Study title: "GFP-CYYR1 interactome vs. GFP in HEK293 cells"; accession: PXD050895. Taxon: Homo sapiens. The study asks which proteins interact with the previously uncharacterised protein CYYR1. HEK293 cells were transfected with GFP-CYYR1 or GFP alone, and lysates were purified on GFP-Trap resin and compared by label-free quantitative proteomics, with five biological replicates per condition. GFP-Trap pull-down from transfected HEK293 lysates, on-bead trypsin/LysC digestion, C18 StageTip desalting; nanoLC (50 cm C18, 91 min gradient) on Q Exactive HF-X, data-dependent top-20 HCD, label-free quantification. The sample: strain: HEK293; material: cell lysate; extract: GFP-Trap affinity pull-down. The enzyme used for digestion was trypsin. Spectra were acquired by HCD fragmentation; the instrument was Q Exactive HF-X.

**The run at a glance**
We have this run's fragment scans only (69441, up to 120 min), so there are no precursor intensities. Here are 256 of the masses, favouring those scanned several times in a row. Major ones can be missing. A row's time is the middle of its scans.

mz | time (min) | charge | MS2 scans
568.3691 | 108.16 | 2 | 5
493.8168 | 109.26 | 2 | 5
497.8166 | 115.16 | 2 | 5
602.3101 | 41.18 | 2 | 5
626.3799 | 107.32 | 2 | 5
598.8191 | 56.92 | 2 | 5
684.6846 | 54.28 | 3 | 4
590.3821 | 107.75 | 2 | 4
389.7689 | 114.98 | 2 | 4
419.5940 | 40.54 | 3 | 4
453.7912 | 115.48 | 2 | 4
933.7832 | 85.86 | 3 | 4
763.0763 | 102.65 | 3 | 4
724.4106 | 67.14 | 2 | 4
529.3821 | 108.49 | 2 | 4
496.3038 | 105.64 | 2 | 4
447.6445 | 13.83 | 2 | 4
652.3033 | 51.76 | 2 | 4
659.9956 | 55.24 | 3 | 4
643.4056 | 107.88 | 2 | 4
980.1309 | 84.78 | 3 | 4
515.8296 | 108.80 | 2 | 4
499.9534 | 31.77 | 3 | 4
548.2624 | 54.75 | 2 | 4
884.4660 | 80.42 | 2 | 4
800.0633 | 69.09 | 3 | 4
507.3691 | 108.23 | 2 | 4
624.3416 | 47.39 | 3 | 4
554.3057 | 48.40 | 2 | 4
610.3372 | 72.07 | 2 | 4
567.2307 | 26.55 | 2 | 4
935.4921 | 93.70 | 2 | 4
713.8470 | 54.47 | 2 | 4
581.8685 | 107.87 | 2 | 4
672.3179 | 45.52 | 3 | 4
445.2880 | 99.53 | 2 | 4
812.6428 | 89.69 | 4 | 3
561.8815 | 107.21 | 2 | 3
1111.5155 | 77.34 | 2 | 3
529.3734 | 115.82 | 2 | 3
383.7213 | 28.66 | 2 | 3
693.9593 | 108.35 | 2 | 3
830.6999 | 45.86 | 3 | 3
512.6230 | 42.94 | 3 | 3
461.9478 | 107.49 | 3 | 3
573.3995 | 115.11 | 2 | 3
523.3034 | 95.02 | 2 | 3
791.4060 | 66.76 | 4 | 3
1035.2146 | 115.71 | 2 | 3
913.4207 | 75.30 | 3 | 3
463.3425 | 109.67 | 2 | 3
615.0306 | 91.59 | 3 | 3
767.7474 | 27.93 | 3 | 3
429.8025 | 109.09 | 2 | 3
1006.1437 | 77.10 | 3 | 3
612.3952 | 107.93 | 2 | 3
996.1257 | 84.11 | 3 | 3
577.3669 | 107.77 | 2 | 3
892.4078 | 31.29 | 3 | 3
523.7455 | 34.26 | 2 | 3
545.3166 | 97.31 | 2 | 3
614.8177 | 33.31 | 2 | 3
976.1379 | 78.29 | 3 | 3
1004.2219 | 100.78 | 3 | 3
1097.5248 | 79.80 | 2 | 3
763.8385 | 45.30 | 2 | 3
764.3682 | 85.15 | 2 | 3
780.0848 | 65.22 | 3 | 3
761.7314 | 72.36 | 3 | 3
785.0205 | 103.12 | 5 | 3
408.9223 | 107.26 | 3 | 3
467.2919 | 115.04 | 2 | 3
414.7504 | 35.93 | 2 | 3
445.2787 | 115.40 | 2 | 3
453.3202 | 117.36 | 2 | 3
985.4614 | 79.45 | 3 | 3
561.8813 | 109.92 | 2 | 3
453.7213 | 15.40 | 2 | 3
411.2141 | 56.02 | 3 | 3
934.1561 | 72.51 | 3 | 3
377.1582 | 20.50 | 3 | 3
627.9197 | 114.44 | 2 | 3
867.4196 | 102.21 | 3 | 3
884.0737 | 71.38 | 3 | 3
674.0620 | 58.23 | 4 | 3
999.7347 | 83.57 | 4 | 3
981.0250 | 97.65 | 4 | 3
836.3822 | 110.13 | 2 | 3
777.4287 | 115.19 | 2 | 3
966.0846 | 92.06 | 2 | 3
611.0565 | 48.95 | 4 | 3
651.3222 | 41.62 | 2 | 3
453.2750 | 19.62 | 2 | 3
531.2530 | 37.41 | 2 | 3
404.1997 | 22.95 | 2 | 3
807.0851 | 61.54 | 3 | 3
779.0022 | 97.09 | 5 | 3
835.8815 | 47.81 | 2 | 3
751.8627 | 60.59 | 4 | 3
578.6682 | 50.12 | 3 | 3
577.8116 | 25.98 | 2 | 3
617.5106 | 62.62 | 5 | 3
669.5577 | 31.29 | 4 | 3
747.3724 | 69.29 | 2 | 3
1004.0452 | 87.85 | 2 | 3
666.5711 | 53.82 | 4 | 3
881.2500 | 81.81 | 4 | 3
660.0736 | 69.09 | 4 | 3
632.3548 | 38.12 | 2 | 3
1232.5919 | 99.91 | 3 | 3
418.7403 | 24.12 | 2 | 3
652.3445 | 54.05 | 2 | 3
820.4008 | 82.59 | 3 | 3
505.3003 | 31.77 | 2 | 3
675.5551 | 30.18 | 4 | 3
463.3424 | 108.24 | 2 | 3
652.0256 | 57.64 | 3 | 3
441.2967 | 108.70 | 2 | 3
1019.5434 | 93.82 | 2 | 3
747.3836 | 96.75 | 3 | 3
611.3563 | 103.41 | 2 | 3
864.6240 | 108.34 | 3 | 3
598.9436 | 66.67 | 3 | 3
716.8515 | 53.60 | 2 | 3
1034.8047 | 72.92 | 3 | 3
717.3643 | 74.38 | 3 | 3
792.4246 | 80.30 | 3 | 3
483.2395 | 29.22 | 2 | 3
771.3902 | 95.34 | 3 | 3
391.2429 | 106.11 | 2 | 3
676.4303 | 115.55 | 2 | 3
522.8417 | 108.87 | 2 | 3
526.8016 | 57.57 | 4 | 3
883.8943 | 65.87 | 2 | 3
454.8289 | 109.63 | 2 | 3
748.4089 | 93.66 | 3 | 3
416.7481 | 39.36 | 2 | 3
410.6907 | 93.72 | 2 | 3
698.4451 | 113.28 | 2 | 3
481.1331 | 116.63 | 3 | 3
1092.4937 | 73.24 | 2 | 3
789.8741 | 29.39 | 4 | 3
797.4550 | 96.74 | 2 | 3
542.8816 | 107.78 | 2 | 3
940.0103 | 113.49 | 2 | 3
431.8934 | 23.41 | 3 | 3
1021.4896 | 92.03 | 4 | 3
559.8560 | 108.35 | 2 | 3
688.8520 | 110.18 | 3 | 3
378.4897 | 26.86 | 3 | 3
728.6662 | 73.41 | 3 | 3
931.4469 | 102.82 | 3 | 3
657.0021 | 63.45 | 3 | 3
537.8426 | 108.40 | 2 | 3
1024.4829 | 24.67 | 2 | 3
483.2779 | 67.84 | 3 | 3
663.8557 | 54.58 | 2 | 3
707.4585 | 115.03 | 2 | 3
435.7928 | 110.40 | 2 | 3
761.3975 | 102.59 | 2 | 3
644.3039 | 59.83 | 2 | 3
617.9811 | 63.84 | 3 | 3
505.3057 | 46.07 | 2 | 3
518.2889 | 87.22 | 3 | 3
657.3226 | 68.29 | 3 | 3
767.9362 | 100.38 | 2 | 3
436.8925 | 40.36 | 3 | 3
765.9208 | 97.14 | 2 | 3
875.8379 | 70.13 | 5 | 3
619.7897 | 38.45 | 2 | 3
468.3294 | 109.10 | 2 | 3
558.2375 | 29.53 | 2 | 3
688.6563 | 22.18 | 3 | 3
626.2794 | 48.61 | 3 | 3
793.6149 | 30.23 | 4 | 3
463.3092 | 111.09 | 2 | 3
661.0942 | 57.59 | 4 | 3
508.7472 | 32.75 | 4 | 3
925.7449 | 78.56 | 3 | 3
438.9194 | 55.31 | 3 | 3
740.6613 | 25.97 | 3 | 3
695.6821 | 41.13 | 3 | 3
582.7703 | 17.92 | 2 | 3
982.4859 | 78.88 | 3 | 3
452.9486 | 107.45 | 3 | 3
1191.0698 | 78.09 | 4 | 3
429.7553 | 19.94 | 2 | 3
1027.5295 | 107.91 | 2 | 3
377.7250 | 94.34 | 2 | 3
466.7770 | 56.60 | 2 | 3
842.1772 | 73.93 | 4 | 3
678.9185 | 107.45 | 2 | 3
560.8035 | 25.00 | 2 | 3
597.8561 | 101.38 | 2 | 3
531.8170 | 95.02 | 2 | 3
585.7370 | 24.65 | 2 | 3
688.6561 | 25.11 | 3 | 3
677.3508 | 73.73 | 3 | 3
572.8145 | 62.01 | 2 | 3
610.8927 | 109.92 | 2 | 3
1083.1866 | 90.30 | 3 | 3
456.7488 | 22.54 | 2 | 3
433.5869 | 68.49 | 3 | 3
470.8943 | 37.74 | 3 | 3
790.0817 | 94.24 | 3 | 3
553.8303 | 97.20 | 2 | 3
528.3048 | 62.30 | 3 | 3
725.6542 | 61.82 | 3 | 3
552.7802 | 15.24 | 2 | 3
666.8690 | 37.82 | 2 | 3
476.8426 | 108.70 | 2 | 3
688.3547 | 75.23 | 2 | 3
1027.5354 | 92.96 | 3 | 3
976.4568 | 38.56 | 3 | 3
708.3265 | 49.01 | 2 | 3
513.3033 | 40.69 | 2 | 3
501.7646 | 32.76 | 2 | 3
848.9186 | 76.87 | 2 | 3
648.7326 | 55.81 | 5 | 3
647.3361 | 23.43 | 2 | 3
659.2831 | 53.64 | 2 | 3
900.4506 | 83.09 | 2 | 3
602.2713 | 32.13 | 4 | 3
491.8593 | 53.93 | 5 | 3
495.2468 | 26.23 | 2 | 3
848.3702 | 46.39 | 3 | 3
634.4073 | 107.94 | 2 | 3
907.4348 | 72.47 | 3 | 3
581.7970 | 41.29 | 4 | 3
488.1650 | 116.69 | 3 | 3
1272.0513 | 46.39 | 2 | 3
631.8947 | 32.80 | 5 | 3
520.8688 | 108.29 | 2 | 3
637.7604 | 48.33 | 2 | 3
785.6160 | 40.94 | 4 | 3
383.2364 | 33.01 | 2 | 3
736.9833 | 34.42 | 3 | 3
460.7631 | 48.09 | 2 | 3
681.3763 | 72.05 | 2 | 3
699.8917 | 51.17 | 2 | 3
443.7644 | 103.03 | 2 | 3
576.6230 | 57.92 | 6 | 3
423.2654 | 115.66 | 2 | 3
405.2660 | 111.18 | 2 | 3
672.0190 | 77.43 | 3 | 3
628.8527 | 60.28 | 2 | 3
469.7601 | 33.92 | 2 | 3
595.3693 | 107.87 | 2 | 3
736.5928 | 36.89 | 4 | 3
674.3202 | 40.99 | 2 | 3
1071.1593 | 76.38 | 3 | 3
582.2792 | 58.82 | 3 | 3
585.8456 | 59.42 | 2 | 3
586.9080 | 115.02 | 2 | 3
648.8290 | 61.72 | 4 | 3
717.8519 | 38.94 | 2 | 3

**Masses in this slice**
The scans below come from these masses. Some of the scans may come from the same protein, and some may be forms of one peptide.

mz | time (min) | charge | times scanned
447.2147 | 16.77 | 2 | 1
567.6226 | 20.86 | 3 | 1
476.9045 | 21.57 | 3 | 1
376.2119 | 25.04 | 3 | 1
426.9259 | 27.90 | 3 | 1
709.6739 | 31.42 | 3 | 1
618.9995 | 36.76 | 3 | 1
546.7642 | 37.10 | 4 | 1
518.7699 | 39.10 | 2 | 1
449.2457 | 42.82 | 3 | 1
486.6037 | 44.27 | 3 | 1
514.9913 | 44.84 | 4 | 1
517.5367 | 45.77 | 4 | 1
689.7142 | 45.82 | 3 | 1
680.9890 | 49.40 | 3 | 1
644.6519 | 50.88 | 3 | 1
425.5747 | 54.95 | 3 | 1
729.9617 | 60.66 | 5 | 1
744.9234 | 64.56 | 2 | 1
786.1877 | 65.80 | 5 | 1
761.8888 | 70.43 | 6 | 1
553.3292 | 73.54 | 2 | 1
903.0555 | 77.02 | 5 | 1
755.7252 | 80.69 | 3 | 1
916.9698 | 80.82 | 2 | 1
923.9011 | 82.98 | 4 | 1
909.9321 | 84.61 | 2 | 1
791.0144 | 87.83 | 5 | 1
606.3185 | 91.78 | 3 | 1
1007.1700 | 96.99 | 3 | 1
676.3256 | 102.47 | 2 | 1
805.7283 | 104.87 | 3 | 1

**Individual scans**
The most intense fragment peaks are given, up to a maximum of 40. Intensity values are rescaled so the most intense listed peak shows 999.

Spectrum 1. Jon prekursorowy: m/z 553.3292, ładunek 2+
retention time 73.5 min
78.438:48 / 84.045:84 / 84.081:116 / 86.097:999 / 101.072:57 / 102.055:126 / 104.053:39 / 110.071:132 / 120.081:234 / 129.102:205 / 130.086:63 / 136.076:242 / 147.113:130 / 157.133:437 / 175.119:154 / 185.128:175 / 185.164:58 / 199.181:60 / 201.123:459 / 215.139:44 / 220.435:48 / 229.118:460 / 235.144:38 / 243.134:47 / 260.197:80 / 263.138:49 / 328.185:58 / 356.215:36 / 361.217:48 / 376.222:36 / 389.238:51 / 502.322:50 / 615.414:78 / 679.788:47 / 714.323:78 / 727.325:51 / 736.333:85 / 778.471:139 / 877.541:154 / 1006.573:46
Candidate: VEVYLLELK [99%]
Protein: Ubiquitin carboxyl-terminal hydrolase 4 (USP4, Q13107)
Fragment matches: 84.045 imm E-H2O | 84.081 imm K-NH3 | 86.097 imm L/I | 102.055 imm E | 129.102 y1-H2O | 130.086 y1-NH3 | 136.076 imm Y | 147.113 y1 | 201.123 a2 | 215.139 LE-CO internal | 229.118 b2 | 235.144 VY-CO internal | 243.134 LE internal | 260.197 y2 | 263.138 VY internal | 328.185 b3 | 356.215 LLE internal | 376.222 VYL internal | 389.238 y3 | 502.322 y4 | 615.414 y5 | 778.471 y6 | 877.541 y7 | 1006.573 y8

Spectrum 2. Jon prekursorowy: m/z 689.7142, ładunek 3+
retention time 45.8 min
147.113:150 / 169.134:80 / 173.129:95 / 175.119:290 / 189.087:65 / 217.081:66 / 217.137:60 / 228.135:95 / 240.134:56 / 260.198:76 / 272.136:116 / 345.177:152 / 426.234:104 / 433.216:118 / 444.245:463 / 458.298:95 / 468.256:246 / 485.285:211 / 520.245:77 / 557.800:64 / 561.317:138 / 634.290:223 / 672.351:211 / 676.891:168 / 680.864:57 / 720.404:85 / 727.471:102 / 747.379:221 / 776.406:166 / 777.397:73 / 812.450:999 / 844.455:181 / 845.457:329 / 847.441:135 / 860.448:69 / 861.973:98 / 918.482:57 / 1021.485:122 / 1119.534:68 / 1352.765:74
Candidate: SEKVPSSPAEAEKGPSLLLK [90%]
Protein: Terminal uridylyltransferase 4 (TUT4, Q5TAX3)
Fragment matches: 147.113 y1 | 189.087 a2 | 217.081 b2 | 260.198 y2 | 345.177 b3 | 426.234 b4-H2O | 433.216 b9-H2O++ | 444.245 b4 | 676.891 y13++ | 720.404 y14++ | 727.471 y7 | 812.450 y16++ | 861.973 y17++ | 1352.765 y13

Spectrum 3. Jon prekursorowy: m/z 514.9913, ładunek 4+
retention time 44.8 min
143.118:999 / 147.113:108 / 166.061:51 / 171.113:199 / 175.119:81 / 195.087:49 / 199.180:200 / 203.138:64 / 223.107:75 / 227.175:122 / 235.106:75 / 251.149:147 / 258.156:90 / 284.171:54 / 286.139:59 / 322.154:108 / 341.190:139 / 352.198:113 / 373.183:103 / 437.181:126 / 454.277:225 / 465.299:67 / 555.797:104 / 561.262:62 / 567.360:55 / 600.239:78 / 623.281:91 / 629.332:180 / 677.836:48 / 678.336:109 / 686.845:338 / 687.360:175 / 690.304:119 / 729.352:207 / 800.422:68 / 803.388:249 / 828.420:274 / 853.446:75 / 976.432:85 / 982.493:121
Candidate: IHTPMEYKGELASYDM[Oxidation]R [90%]
Protein: Isocitrate dehydrogenase [NAD] subunit beta, mitochondrial (IDH3B, O43837)
Fragment matches: 175.119 y1 | 251.149 b2 | 258.156 y2-CH4SO | 322.154 y2 | 352.198 b3 | 373.183 y3-CH4SO | 437.181 y3 | 600.239 y4 | 623.281 y5-CH4SO | 729.352 b13++

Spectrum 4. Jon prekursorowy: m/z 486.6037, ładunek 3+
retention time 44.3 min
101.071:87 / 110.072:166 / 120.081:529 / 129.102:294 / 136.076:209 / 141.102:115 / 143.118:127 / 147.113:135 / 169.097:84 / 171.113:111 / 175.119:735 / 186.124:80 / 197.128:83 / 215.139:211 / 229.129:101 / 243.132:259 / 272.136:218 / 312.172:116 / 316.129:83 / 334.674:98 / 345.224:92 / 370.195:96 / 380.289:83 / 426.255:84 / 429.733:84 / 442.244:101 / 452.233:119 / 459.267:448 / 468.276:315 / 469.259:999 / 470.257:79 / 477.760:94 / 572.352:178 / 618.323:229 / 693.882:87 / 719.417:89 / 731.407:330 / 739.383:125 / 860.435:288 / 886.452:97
Candidate: APSRGGVNFLNVAR [99%]
Protein: Calcium-binding and coiled-coil domain-containing protein 1 (CALCOCO1, Q9P1Z2)
Fragment matches: 120.081 imm F | 141.102 a2 | 143.118 VA-CO internal | 169.097 b2 | 171.113 VA internal | 175.119 y1 | 229.129 y2-NH3 | 345.224 y3 | 370.195 b8++ | 442.244 y4-NH3 | 459.267 y4 | 572.352 y5 | 693.882 y13++ | 719.417 y6 | 739.383 b8 | 886.452 b9

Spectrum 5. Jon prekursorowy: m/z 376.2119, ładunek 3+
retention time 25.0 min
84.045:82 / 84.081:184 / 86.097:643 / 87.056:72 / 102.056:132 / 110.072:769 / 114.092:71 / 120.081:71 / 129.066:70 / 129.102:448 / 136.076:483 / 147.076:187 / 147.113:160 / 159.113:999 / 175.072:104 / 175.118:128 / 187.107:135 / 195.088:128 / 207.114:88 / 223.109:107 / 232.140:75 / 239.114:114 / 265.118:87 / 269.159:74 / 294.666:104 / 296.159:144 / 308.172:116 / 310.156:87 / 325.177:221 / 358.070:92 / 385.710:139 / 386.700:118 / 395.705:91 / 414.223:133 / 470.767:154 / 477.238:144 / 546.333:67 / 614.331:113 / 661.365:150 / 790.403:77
Candidate: SVIGHLQTKGS [90%]
Protein: Isocitrate dehydrogenase [NAD] subunit beta, mitochondrial (IDH3B, O43837)
Fragment matches: 84.045 imm Q-NH3 | 84.081 imm K-NH3 | 86.097 imm L/I | 110.072 imm H | 159.113 a2 | 187.107 b2 | 195.088 GH internal | 308.172 y6-H2O++ | 385.710 y7++ | 414.223 y8++ | 470.767 y9++

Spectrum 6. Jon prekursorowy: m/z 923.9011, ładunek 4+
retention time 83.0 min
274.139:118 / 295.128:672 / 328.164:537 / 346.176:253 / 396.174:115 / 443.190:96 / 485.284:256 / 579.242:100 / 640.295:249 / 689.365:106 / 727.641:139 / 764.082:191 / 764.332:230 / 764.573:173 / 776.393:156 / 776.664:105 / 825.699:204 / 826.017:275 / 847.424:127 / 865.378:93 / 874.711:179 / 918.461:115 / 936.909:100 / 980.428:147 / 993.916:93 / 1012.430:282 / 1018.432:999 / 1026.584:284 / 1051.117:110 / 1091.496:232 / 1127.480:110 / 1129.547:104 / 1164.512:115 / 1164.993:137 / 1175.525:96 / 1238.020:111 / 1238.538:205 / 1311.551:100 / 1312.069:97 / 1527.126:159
Candidate: ERFPAESDKDALEDHMDGHFFFSTQDPFTFE [90%]
Protein: Calcium-binding and coiled-coil domain-containing protein 1 (CALCOCO1, Q9P1Z2)
Fragment matches: 295.128 y2 | 328.164 PFT-H2O internal | 346.176 PFT internal | 396.174 y3 | 640.295 y5 | 727.641 b19+++ | 776.664 b20+++ | 825.699 b21+++ | 865.378 y7-H2O | 874.711 b22+++ | 993.916 b17++ | 1018.432 b26+++ | 1164.512 b20++ | 1175.525 b10 | 1238.020 b21++ | 1311.551 b22++ | 1527.126 b26++

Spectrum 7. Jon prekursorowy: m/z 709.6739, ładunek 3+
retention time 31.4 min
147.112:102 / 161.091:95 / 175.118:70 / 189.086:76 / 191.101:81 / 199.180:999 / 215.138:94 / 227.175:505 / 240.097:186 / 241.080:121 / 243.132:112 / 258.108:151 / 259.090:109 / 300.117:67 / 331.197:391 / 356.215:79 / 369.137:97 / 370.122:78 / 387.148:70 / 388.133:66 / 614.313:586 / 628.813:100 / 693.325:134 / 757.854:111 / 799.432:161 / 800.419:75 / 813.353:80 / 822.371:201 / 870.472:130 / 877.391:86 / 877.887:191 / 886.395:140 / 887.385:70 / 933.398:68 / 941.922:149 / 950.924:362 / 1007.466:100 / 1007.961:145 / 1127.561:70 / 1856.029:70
Candidate: ILEQEEEEEQAGKPGEPSK [99%]
Protein: Serrate RNA effector molecule homolog (SRRT, Q9BXP5)
Fragment matches: 147.112 y1 | 199.180 a2 | 215.138 LE-CO internal | 227.175 b2 | 240.097 EQ-H2O internal | 241.080 EE-H2O internal | 243.132 LE internal | 258.108 EQ internal | 259.090 EE internal | 331.197 y3 | 356.215 b3 | 369.137 EQE-H2O internal | 370.122 EEE-H2O internal | 387.148 EQE internal | 388.133 EEE internal | 614.313 y6 | 628.813 y12++ | 693.325 y13++ | 757.854 y14++ | 799.432 y8 | 813.353 y15-H2O++ | 822.371 y15++ | 870.472 y9 | 877.391 y16-H2O++ | 877.887 y16-NH3++ | 886.395 y16++ | 941.922 y17-H2O++ | 950.924 y17++ | 1007.466 y18++ | 1007.961 y18++ iso1 | 1127.561 y11

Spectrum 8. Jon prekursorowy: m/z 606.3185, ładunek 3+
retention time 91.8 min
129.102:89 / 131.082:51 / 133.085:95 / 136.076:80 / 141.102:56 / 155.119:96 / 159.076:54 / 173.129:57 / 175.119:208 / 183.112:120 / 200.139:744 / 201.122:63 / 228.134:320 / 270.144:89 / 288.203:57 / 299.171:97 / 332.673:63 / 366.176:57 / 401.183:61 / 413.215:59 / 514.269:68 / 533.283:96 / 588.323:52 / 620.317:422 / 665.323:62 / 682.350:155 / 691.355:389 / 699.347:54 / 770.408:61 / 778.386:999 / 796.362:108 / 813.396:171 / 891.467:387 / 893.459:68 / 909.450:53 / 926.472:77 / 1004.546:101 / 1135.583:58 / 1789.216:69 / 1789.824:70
Candidate: NIANPTAMLLSASNMLR [99%]
Protein: Isocitrate dehydrogenase [NAD] subunit beta, mitochondrial (IDH3B, O43837)
Fragment matches: 131.082 SA-CO internal | 159.076 SA internal | 173.129 LS-CO internal | 175.119 y1 | 183.112 LS-H2O internal | 200.139 a2 | 201.122 LS internal | 228.134 b2 | 270.144 PTA internal | 288.203 y2 | 299.171 b3 | 401.183 PTAM internal | 413.215 b4 | 514.269 PTAML internal | 533.283 y4 | 620.317 y5 | 665.323 b7-NH3 | 682.350 b7 | 691.355 y6 | 778.386 y7 | 796.362 b8-NH3 | 813.396 b8 | 891.467 y8 | 909.450 b9-NH3 | 926.472 b9 | 1004.546 y9 | 1135.583 y10

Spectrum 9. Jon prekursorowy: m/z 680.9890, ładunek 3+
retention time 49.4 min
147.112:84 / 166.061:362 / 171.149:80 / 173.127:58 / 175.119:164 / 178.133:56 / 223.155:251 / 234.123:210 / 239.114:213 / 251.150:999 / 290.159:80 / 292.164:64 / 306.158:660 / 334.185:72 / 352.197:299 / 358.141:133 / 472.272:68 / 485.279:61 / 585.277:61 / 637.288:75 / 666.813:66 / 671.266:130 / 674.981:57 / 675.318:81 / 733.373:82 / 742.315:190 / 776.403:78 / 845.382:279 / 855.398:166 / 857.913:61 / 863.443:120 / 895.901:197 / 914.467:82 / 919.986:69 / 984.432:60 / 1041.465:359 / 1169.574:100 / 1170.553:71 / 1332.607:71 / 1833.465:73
Compared with scan 3, the neutral mass is about 15.99 Da lighter. Shared peaks include scan 3's b2, b3 and y1. Moved by the same mass: that scan's y2 to 306.158.
Candidate: IHTPMEYKGELASYDMR [99%]
Protein: Isocitrate dehydrogenase [NAD] subunit beta, mitochondrial (IDH3B, O43837)
Fragment matches: 175.119 y1 | 223.155 a2 | 239.114 HT internal | 251.150 b2 | 292.164 YK internal | 306.158 y2 | 334.185 b3-H2O | 352.197 b3 | 358.141 PME internal | 585.277 y10++ | 666.813 y11++ | 674.981 precursor-H2O+++ | 675.318 precursor-NH3+++ | 742.315 y6 | 845.382 y14++ | 855.398 y7 | 895.901 y15++ | 984.432 y8 | 1041.465 y9 | 1332.607 y11

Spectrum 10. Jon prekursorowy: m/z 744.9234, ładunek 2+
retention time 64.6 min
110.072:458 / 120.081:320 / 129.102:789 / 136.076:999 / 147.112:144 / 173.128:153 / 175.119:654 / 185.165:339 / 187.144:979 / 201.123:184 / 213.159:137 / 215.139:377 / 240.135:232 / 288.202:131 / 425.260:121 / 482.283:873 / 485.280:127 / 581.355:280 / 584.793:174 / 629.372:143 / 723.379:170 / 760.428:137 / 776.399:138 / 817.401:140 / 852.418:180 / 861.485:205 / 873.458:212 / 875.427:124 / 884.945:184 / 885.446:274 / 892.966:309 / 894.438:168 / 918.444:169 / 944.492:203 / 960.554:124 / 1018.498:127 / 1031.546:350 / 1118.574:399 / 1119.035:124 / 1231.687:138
Candidate: KELSAVTFPDIIR [99%]
Protein: Signal transducer and activator of transcription 1-alpha/beta (STAT1, P42224)
Fragment matches: 120.081 imm F | 175.119 y1 | 240.135 b2-H2O | 288.202 y2 | 760.428 y6 | 861.485 y7 | 960.554 y8 | 1231.687 y11

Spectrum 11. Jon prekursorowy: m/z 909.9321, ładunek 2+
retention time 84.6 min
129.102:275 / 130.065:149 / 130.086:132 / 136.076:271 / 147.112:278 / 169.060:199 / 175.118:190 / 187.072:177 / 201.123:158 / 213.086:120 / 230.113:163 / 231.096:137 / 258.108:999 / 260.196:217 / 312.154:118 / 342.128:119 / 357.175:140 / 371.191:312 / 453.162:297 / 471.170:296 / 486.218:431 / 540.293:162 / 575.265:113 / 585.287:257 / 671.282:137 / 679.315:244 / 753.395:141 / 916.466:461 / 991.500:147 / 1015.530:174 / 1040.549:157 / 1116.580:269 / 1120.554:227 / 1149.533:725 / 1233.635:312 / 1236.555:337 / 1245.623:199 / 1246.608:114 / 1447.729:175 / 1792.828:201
Candidate: LSEDEETVYNVFFAR [99%]
Protein: Transcription termination factor 2 (TTF2, Q9UNY4)
Fragment matches: 136.076 imm Y | 175.118 y1 | 201.123 b2 | 312.154 b3-H2O | 540.293 y4 | 753.395 y6 | 916.466 y7 | 1015.530 y8 | 1116.580 y9 | 1245.623 y10

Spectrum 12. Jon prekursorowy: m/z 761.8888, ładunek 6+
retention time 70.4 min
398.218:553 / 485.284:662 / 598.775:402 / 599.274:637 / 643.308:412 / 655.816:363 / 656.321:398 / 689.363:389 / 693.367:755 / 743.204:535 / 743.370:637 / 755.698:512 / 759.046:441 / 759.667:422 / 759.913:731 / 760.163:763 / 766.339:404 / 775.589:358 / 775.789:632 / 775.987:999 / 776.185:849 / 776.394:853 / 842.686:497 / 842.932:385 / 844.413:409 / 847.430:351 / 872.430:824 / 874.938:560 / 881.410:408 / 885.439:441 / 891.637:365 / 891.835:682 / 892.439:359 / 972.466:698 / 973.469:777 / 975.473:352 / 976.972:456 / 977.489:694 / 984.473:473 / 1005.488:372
Candidate: IPPRGGDGPSHESEDFPRPLVTLPGRQPQQRPWWTGWFGK [60%]
Protein: Isoform 2 of Splicing factor 1 (SF1, Q15637-2) (or a close relative), if the peptide is right
Fragment matches: 693.367 b7 | 759.046 precursor-NH3^6 | 766.339 b15++ | 847.430 b9 | 892.439 y14-H2O++

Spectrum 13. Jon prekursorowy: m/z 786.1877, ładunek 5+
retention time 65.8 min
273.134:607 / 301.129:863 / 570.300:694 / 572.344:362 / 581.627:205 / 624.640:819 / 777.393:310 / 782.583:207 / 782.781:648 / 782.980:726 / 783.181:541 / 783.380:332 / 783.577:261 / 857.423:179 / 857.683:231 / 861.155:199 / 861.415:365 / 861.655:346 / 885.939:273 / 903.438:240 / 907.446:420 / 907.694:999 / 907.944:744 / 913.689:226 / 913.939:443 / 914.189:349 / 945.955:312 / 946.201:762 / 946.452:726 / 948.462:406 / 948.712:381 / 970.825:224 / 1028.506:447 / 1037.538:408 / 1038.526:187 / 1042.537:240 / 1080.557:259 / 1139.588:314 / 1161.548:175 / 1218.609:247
Candidate: HYSNWETVLILEELRGDEGTRSQRPEESEPLEK [60%]
Protein: 5'-nucleotidase domain-containing protein 1 (NT5DC1, Q5TFE4), if the peptide is right
Fragment matches: 273.134 a2 | 301.129 b2 | 581.627 y15+++ | 624.640 y16+++ | 782.583 precursor-H2O^5 | 782.781 precursor-NH3^5 | 782.980 precursor-NH3^5 iso1 | 783.181 precursor-NH3^5 iso2 | 783.380 precursor-NH3^5 iso3 | 970.825 y25+++ | 1028.506 b17++ | 1037.538 y27+++ | 1080.557 y28+++

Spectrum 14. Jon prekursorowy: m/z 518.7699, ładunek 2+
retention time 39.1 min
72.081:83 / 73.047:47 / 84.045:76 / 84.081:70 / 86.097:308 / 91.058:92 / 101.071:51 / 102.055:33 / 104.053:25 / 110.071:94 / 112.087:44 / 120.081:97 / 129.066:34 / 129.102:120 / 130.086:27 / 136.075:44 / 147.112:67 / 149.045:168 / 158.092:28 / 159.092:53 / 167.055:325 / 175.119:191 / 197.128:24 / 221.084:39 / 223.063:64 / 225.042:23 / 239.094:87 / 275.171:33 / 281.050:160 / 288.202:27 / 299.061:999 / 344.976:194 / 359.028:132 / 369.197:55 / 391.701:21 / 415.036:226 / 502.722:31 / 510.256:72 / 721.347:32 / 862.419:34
Candidate: not identified

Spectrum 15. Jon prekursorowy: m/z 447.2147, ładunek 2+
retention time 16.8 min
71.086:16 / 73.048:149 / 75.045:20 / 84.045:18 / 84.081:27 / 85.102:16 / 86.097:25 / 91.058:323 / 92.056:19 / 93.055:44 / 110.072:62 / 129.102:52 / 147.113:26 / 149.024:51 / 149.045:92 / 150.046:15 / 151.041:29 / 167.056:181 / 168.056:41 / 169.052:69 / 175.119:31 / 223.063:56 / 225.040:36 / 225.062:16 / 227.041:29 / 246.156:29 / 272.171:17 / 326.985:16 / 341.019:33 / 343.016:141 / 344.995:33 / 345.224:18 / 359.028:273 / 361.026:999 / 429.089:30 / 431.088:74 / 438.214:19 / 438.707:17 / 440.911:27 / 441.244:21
Candidate: [Gln->pyro-Glu]-QQGDHVAR [90%]
Protein: Calcium-binding and coiled-coil domain-containing protein 1 (CALCOCO1, Q9P1Z2)
Fragment matches: 84.045 a1 | 110.072 imm H | 175.119 y1 | 246.156 y2 | 345.224 y3 | 438.214 precursor-H2O++ | 438.707 precursor-NH3++

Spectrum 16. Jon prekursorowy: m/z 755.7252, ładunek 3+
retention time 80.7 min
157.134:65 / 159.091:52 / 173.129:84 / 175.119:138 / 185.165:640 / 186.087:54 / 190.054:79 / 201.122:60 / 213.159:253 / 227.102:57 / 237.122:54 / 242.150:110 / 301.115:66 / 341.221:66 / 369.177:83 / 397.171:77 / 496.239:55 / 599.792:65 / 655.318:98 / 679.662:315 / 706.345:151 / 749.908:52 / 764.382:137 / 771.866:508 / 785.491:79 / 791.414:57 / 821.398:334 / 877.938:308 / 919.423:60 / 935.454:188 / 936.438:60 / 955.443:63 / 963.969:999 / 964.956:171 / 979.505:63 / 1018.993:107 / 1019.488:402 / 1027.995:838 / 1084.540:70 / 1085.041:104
Candidate: TAGYYPNPPLVLSSDETLISK [60%]
Protein: 5'-nucleotidase domain-containing protein 1 (NT5DC1, Q5TFE4), if the peptide is right
Fragment matches: 749.908 y14++ | 979.505 y9

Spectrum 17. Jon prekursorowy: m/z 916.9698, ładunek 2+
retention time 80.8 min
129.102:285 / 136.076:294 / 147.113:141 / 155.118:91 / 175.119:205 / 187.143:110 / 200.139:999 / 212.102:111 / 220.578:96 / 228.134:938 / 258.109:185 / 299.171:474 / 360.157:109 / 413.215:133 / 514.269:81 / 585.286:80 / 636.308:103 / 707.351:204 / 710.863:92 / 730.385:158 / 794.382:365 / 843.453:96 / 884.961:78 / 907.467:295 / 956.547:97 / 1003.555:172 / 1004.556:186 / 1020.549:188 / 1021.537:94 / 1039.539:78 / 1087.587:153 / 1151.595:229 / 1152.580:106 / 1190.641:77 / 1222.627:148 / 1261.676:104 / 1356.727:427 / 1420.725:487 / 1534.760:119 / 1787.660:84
Compared with scan 8, the neutral mass is about 15.99 Da heavier. Shared peaks include that scan's b2, b3, b4 and y1. Shifted by that mass: scan 8's y5 to 636.308, y6 to 707.351, y7 to 794.382, y8 to 907.467, y9 to 1020.549.
Candidate: NIANPTAMLLSASNM[Oxidation]LR [99%]
Protein: Isocitrate dehydrogenase [NAD] subunit beta, mitochondrial (IDH3B, O43837)
Fragment matches: 175.119 y1 | 200.139 a2 | 212.102 NP internal | 228.134 b2 | 299.171 b3 | 413.215 b4 | 514.269 PTAML internal | 636.308 y5 | 707.351 y6 | 710.863 y13++ | 730.385 y7-CH4SO | 794.382 y7 | 907.467 y8 | 956.547 y9-CH4SO | 1020.549 y9 | 1021.537 b10-H2O | 1087.587 y10-CH4SO | 1151.595 y10 | 1222.627 y11 | 1356.727 y13-CH4SO | 1420.725 y13 | 1534.760 y14

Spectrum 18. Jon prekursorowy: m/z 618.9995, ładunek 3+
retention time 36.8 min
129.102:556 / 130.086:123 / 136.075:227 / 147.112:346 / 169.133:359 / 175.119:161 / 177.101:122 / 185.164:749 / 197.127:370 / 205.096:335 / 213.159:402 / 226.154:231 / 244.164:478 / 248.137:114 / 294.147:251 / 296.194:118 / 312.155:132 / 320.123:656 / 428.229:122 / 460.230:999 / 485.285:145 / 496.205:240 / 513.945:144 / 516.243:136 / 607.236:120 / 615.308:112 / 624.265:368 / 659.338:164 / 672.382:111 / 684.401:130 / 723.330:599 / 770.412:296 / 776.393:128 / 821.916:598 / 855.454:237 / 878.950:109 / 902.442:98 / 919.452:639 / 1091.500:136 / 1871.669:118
Candidate: unassigned
Some peaks fit a peptide that may have been co-isolated: FGDPVVQSDM[Oxidation]K (2+, m/z 619.79): 147.112 y1 | 205.096 b2 | 294.147 y2 | 320.123 b3 | 496.205 y4 | 516.243 b5 | 624.265 y5 | 723.330 y6 | 919.452 y8 | 1091.500 y10

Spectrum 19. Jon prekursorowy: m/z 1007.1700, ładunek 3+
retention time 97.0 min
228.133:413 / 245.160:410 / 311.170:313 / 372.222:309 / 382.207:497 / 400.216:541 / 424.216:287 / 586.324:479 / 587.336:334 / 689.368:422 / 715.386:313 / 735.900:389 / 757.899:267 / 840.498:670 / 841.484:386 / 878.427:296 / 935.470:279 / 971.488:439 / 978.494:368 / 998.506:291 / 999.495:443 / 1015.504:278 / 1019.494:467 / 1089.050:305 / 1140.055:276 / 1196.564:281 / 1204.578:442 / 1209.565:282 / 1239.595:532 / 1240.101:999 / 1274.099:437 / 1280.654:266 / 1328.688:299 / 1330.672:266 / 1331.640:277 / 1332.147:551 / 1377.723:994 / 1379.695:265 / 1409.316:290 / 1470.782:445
Candidate: none found

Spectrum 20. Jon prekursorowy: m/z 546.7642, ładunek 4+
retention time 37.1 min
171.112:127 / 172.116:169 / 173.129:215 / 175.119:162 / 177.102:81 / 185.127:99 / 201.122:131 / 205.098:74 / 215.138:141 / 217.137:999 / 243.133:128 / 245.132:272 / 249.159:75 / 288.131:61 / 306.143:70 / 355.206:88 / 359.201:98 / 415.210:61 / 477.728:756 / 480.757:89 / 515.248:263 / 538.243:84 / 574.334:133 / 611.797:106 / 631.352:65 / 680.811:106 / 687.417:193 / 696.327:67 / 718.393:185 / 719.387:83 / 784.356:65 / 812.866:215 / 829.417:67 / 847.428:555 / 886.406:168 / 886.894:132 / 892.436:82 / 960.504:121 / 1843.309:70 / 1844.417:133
Candidate: VALEFGSEEPRHSEAADSPR [90%]
Protein: Transcription termination factor 2 (TTF2, Q9UNY4)
Fragment matches: 171.112 b2 | 175.119 y1 | 359.201 y3 | 611.797 y11++ | 784.356 y14++ | 812.866 y15++ | 886.406 y16++

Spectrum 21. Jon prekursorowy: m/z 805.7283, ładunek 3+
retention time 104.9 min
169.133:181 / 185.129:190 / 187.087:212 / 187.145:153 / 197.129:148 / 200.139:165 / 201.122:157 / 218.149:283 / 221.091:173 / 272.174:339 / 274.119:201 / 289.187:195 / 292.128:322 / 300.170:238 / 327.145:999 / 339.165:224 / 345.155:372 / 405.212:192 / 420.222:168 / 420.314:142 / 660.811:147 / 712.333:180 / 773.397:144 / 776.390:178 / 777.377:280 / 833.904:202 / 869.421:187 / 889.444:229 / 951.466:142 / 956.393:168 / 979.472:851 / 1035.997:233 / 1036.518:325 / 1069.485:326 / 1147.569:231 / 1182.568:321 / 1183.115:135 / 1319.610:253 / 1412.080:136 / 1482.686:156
Candidate: ASWIGYAIAYHLLEDYEMAAK [99%]
Protein: N-alpha-acetyltransferase 15, NatA auxiliary subunit (NAA15, Q9BXJ9)
Fragment matches: 185.129 AI internal | 200.139 y2-H2O | 201.122 y2-NH3 | 218.149 y2 | 221.091 GY internal | 272.174 WI-CO internal | 274.119 SW internal | 289.187 y3 | 292.128 GYA internal | 300.170 WI internal | 327.145 b3-H2O | 345.155 b3 | 405.212 IGYA internal | 420.222 y4 | 712.333 y6 | 777.377 y13++ | 833.904 y14++ | 869.421 y15++ | 956.393 y8 | 979.472 y17++ | 1035.997 y18++ | 1069.485 y9 | 1182.568 y10 | 1319.610 y11 | 1482.686 y12

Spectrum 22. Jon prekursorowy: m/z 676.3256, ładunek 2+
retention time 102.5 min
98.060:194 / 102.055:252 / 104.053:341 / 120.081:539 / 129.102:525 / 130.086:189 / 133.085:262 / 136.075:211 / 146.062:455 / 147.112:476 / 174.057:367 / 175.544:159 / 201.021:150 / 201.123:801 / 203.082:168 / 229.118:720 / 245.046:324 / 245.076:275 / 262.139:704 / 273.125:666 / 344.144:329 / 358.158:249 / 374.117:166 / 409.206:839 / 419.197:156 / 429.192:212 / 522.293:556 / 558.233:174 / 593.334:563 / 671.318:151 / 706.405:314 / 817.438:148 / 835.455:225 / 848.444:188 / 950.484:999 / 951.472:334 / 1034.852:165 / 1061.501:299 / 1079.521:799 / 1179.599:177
Candidate: [Acetyl]-MVEDELALFDK [99%]
Protein: Kinetochore protein Spc25 (SPC25, Q9HBM1)
Fragment matches: 102.055 imm E | 104.053 imm M | 120.081 imm F | 129.102 y1-H2O | 130.086 y1-NH3 | 146.062 a1 | 147.112 y1 | 174.057 b1 | 201.123 VE-CO internal | 229.118 VE internal | 245.076 ED internal | 262.139 y2 | 273.125 b2 | 344.144 VED internal | 358.158 DEL internal | 374.117 EDE internal | 409.206 y3 | 522.293 y4 | 593.334 y5 | 706.405 y6 | 817.438 y7-H2O | 835.455 y7 | 950.484 y8 | 1061.501 y9-H2O | 1079.521 y9

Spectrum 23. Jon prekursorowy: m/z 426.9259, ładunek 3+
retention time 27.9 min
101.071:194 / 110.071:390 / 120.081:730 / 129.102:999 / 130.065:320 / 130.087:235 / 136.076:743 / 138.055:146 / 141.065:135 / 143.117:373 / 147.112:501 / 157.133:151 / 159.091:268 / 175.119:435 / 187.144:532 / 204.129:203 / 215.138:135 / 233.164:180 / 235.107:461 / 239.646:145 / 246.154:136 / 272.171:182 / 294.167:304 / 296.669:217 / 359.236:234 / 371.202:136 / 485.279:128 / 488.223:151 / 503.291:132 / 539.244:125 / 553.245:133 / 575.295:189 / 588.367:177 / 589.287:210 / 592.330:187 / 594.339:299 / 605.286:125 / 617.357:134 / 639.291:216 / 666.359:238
Candidate: RHLANVTQLVK [99%]
Protein: Zinc finger protein RFP (TRIM27, P14373)
Fragment matches: 101.071 imm Q | 110.071 imm H | 129.102 y1-H2O | 130.087 y1-NH3 | 147.112 y1 | 204.129 b3++ | 239.646 b4++ | 294.167 b2 | 296.669 b5++ | 588.367 y5 | 592.330 b5

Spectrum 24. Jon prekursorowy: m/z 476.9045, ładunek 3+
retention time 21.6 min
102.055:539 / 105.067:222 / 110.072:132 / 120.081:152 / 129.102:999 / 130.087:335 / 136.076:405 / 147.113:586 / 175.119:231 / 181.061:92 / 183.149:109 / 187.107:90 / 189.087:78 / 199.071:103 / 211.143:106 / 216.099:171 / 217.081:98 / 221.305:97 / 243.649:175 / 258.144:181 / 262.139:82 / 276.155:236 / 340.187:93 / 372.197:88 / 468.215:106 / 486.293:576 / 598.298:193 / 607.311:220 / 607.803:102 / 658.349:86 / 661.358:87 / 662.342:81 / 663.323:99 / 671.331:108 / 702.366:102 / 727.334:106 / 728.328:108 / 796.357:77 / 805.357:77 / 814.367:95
Candidate: SQRPEESEPLEK [99%]
Protein: 5'-nucleotidase domain-containing protein 1 (NT5DC1, Q5TFE4)
Fragment matches: 102.055 imm E | 129.102 y1-H2O | 130.087 y1-NH3 | 147.113 y1 | 183.149 PL-CO internal | 189.087 ES-CO internal | 199.071 b2-NH3 | 211.143 PL internal | 216.099 b2 | 217.081 ES internal | 243.649 y4++ | 258.144 y2-H2O | 276.155 y2 | 340.187 EPL internal | 372.197 b3 | 486.293 y4 | 598.298 b5 | 607.311 y10++ | 671.331 y11++ | 702.366 y6 | 727.334 b6 | 796.357 b7-H2O | 814.367 b7

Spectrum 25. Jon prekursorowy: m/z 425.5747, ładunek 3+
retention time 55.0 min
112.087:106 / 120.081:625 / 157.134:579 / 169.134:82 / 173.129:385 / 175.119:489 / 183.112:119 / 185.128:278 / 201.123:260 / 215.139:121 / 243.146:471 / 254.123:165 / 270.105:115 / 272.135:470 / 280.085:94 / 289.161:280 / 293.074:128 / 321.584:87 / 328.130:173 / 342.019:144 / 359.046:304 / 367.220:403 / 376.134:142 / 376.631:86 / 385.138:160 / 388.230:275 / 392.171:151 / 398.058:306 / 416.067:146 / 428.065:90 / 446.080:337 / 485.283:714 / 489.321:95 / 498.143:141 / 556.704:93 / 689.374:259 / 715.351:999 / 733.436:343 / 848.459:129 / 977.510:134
Candidate: IAIEDPFSVKR [99%]
Protein: Terminal uridylyltransferase 4 (TUT4, Q5TAX3)
Fragment matches: 112.087 imm R-NH3 | 120.081 imm F | 157.134 a2 | 175.119 y1 | 185.128 b2 | 367.220 y6++ | 489.321 y4 | 733.436 y6 | 848.459 y7 | 977.510 y8

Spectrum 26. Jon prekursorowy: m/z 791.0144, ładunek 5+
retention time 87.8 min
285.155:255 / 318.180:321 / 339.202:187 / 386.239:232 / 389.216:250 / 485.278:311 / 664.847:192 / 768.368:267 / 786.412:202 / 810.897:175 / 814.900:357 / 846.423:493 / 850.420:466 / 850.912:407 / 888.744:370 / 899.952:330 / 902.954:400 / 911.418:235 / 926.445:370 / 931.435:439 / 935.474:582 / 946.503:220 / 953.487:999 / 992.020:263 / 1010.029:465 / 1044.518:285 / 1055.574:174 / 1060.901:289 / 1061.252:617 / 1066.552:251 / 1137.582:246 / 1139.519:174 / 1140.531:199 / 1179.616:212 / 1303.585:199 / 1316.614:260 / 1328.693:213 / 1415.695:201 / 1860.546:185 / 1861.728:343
Candidate: AVNGAENDPFVRPNLPQLLTLAEYHEQEEIFKLR [90%]
Protein: Serine/threonine-protein kinase tousled-like 1 (TLK1, Q9UKI8)
Fragment matches: 285.155 b3 | 339.202 LPQ internal | 664.847 y10++ | 786.412 y19+++ | 810.897 y12++ | 846.423 b16++ | 902.954 y14++ | 946.503 y23+++ | 953.487 y15++ | 1010.029 y16++ | 1060.901 y26+++ | 1066.552 y17++ | 1328.693 y10

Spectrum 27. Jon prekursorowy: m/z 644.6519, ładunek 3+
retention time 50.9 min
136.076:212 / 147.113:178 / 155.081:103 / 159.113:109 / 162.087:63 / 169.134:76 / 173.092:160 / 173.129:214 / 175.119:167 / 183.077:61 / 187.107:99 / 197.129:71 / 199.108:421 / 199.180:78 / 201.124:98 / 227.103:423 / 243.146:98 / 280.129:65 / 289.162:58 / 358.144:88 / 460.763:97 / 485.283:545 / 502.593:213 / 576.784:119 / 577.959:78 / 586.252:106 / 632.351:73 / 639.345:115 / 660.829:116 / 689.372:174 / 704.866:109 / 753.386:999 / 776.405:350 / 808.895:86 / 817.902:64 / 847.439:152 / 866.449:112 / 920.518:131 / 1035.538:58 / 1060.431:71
Candidate: EAPEPMELDGPKGTGYIK [90%]
Protein: Signal transducer and activator of transcription 1-alpha/beta (STAT1, P42224)
Fragment matches: 136.076 imm Y | 147.113 y1 | 173.092 a2 | 183.077 b2-H2O | 280.129 b3-H2O | 358.144 EPM internal | 460.763 y9++ | 577.959 y16+++ | 586.252 PMELD internal | 639.345 y12++ | 704.866 y13++ | 753.386 y14++ | 808.895 y15-H2O++ | 817.902 y15++ | 866.449 y16++ | 920.518 y9 | 1035.538 y10

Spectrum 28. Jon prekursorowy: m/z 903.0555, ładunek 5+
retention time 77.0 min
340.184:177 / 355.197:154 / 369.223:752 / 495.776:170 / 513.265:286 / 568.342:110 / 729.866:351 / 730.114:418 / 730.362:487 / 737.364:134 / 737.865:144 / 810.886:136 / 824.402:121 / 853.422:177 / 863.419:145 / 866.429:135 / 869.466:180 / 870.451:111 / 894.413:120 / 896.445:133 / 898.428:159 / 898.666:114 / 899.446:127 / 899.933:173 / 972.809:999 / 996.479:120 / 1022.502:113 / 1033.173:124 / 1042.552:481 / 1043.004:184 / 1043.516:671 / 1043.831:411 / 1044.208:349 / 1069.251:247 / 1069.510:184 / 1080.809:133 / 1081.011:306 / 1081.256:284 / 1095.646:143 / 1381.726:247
Candidate: VSTDLLREGAPIEPDPPVSHWKPEAVQYYEDGARIEAAFR as its M+2 isotope [60%]
Protein: Serine/threonine-protein phosphatase PGAM5, mitochondrial (PGAM5, Q96HS1), if the peptide is right
Fragment matches: 340.184 PIE internal | 355.197 KPE internal | 495.776 y9++ | 513.265 b10-NH3++ | 972.809 y25+++ | 1042.552 b10 | 1043.004 y18++ | 1043.516 y27+++ | 1381.726 b13

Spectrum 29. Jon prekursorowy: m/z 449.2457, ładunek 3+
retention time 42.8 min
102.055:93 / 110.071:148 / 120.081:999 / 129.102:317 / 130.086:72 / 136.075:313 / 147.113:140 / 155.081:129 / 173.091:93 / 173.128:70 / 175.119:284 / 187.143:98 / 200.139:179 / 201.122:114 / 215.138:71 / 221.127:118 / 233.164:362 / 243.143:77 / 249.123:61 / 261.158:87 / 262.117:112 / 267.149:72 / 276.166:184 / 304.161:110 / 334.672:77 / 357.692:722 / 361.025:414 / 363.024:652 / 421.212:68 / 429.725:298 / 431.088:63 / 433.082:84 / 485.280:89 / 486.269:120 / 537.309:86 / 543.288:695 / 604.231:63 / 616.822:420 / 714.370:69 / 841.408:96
Candidate: LFNIPAERETR [99%]
Protein: Ubiquitin carboxyl-terminal hydrolase 4 (USP4, Q13107)
Fragment matches: 102.055 imm E | 120.081 imm F | 175.119 y1 | 233.164 a2 | 261.158 b2 | 262.117 FN internal | 276.166 y2 | 421.212 y7-NH3++ | 429.725 y7++ | 486.269 y8++ | 543.288 y9++ | 616.822 y10++ | 841.408 y7-NH3

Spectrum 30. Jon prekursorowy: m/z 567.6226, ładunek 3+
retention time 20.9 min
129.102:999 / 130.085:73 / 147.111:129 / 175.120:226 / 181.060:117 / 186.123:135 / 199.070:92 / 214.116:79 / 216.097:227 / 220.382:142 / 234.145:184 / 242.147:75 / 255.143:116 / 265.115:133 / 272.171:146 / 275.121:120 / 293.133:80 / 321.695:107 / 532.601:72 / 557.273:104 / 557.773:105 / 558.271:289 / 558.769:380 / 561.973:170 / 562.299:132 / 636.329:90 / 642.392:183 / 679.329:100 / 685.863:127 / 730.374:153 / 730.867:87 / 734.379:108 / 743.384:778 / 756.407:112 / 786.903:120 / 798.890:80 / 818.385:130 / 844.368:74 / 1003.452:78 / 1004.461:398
Candidate: SQDVQRESEPLREK [90%]
Protein: Transcription termination factor 2 (TTF2, Q9UNY4)
Fragment matches: 129.102 y1-H2O | 130.085 y1-NH3 | 147.111 y1 | 199.070 b2-NH3 | 216.097 b2 | 321.695 y5++ | 636.329 y10++ | 642.392 y5 | 685.863 y11++ | 734.379 y12-H2O++ | 743.384 y12++ | 798.890 y13-NH3++

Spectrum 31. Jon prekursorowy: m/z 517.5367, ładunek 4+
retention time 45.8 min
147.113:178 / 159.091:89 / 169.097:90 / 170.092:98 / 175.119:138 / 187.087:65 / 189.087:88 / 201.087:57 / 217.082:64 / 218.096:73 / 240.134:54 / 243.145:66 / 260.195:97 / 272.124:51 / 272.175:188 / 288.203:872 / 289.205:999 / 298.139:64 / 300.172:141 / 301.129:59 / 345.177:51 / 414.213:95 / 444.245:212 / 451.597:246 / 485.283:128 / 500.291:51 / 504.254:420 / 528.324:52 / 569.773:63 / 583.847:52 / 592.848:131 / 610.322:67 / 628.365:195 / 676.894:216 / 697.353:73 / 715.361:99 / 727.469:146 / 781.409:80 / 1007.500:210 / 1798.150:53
Same neutral mass as scan 2, in a different charge state and at about the same time. Shared peaks include scan 2's b2, b3, b4, y1, y2, y7 and y13++.
Candidate: SEKVPSSPAEAEKGPSLLLK [99%]
Protein: Terminal uridylyltransferase 4 (TUT4, Q5TAX3)
Fragment matches: 147.113 y1 | 189.087 a2 | 217.082 b2 | 260.195 y2 | 272.124 PSS internal | 298.139 PAE internal | 345.177 b3 | 444.245 b4 | 451.597 y13+++ | 528.324 y10++ | 583.847 y11-H2O++ | 592.848 y11++ | 610.322 b6-H2O | 628.365 y12++ | 676.894 y13++ | 697.353 b7-H2O | 715.361 b7 | 727.469 y7

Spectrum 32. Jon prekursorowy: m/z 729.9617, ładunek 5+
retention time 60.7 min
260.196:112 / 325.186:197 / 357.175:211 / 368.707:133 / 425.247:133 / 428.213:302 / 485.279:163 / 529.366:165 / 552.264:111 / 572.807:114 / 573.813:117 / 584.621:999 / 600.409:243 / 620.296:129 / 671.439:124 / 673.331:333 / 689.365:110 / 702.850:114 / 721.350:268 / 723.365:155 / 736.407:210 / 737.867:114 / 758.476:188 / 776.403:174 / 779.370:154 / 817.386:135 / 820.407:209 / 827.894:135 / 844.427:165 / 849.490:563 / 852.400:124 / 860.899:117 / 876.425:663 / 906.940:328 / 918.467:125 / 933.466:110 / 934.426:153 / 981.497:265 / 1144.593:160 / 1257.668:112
Candidate: LRHTEVLPAEEENDSLGADGTHGAGAMESAAGVLIK [90%]
Protein: Enhancer of mRNA-decapping protein 4 (EDC4, Q6P2E9)
Fragment matches: 260.196 y2 | 357.175 LGAD internal | 368.707 b6++ | 425.247 b7++ | 529.366 y5 | 573.813 b10++ | 600.409 y6 | 671.439 y7 | 702.850 b12++ | 736.407 b6 | 758.476 y8 | 776.403 y17-H2O++ | 817.386 b14++ | 849.490 b7 | 852.400 b15-NH3++ | 860.899 b15++ | 906.940 y20++ | 1257.668 b11-H2O

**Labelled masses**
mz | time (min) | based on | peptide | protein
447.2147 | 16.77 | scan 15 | [Gln->pyro-Glu]-QQGDHVAR | CALCOCO1
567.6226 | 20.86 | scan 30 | SQDVQRESEPLREK | TTF2
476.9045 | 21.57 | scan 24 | SQRPEESEPLEK | NT5DC1
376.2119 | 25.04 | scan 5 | SVIGHLQTKGS | IDH3B
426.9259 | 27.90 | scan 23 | RHLANVTQLVK | TRIM27
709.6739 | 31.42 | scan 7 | ILEQEEEEEQAGKPGEPSK | SRRT
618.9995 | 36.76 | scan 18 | unlabelled | -
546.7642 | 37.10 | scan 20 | VALEFGSEEPRHSEAADSPR | TTF2
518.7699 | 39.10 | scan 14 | unlabelled | -
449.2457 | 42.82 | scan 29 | LFNIPAERETR | USP4
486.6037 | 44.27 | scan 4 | APSRGGVNFLNVAR | CALCOCO1
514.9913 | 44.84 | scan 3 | IHTPMEYKGELASYDM[Oxidation]R | IDH3B
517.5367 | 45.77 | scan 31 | SEKVPSSPAEAEKGPSLLLK | TUT4
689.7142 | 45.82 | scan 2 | SEKVPSSPAEAEKGPSLLLK | TUT4
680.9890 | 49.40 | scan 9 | IHTPMEYKGELASYDMR | IDH3B
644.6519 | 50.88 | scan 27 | EAPEPMELDGPKGTGYIK | STAT1
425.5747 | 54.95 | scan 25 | IAIEDPFSVKR | TUT4
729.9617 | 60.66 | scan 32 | LRHTEVLPAEEENDSLGADGTHGAGAMESAAGVLIK | EDC4
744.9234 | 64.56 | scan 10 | KELSAVTFPDIIR | STAT1
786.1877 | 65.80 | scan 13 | HYSNWETVLILEELRGDEGTRSQRPEESEPLEK (uncertain) | NT5DC1, if the peptide is right
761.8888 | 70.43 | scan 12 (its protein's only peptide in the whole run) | IPPRGGDGPSHESEDFPRPLVTLPGRQPQQRPWWTGWFGK (uncertain) | SF1 (or a close relative), if the peptide is right (rests on one peptide)
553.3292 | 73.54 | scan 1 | VEVYLLELK | USP4
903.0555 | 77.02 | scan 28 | VSTDLLREGAPIEPDPPVSHWKPEAVQYYEDGARIEAAFR as its M+2 isotope (uncertain) | PGAM5, if the peptide is right
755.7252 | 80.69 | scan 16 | TAGYYPNPPLVLSSDETLISK (uncertain) | NT5DC1, if the peptide is right
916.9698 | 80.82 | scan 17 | NIANPTAMLLSASNM[Oxidation]LR | IDH3B
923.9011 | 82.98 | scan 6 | ERFPAESDKDALEDHMDGHFFFSTQDPFTFE | CALCOCO1
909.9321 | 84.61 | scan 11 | LSEDEETVYNVFFAR | TTF2
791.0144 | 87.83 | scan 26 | AVNGAENDPFVRPNLPQLLTLAEYHEQEEIFKLR | TLK1
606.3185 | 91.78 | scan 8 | NIANPTAMLLSASNMLR | IDH3B
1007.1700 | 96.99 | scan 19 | unlabelled | -
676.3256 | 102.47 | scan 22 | [Acetyl]-MVEDELALFDK | SPC25
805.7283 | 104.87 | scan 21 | ASWIGYAIAYHLLEDYEMAAK | NAA15

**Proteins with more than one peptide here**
- Scans 1 and 29: 2 peptides of Ubiquitin carboxyl-terminal hydrolase 4 (USP4, Q13107). These scans cover residues 133-141 and 172-182 of its 963 residues.
- Scans 2, 25 and 31: 2 peptides of Terminal uridylyltransferase 4 (TUT4, Q5TAX3). These scans cover residues 150-169 and 671-681 of its 1644 residues.
- Scans 3, 5, 8, 9 and 17: 3 peptides of Isocitrate dehydrogenase [NAD] subunit beta, mitochondrial (IDH3B, O43837). These scans cover residues 115-131, 318-334 and 375-385 of its 385 residues.
- Scans 4, 6 and 15: 3 peptides of Calcium-binding and coiled-coil domain-containing protein 1 (CALCOCO1, Q9P1Z2). These scans cover residues 9-22, 222-229 and 661-691 of its 691 residues.
- Scans 10 and 27: 2 peptides of Signal transducer and activator of transcription 1-alpha/beta (STAT1, P42224). These scans cover residues 637-649 and 686-703 of its 750 residues.
- Scans 11, 20 and 30: 3 peptides of Transcription termination factor 2 (TTF2, Q9UNY4). These scans cover residues 244-257, 847-861 and 891-910 of its 1162 residues.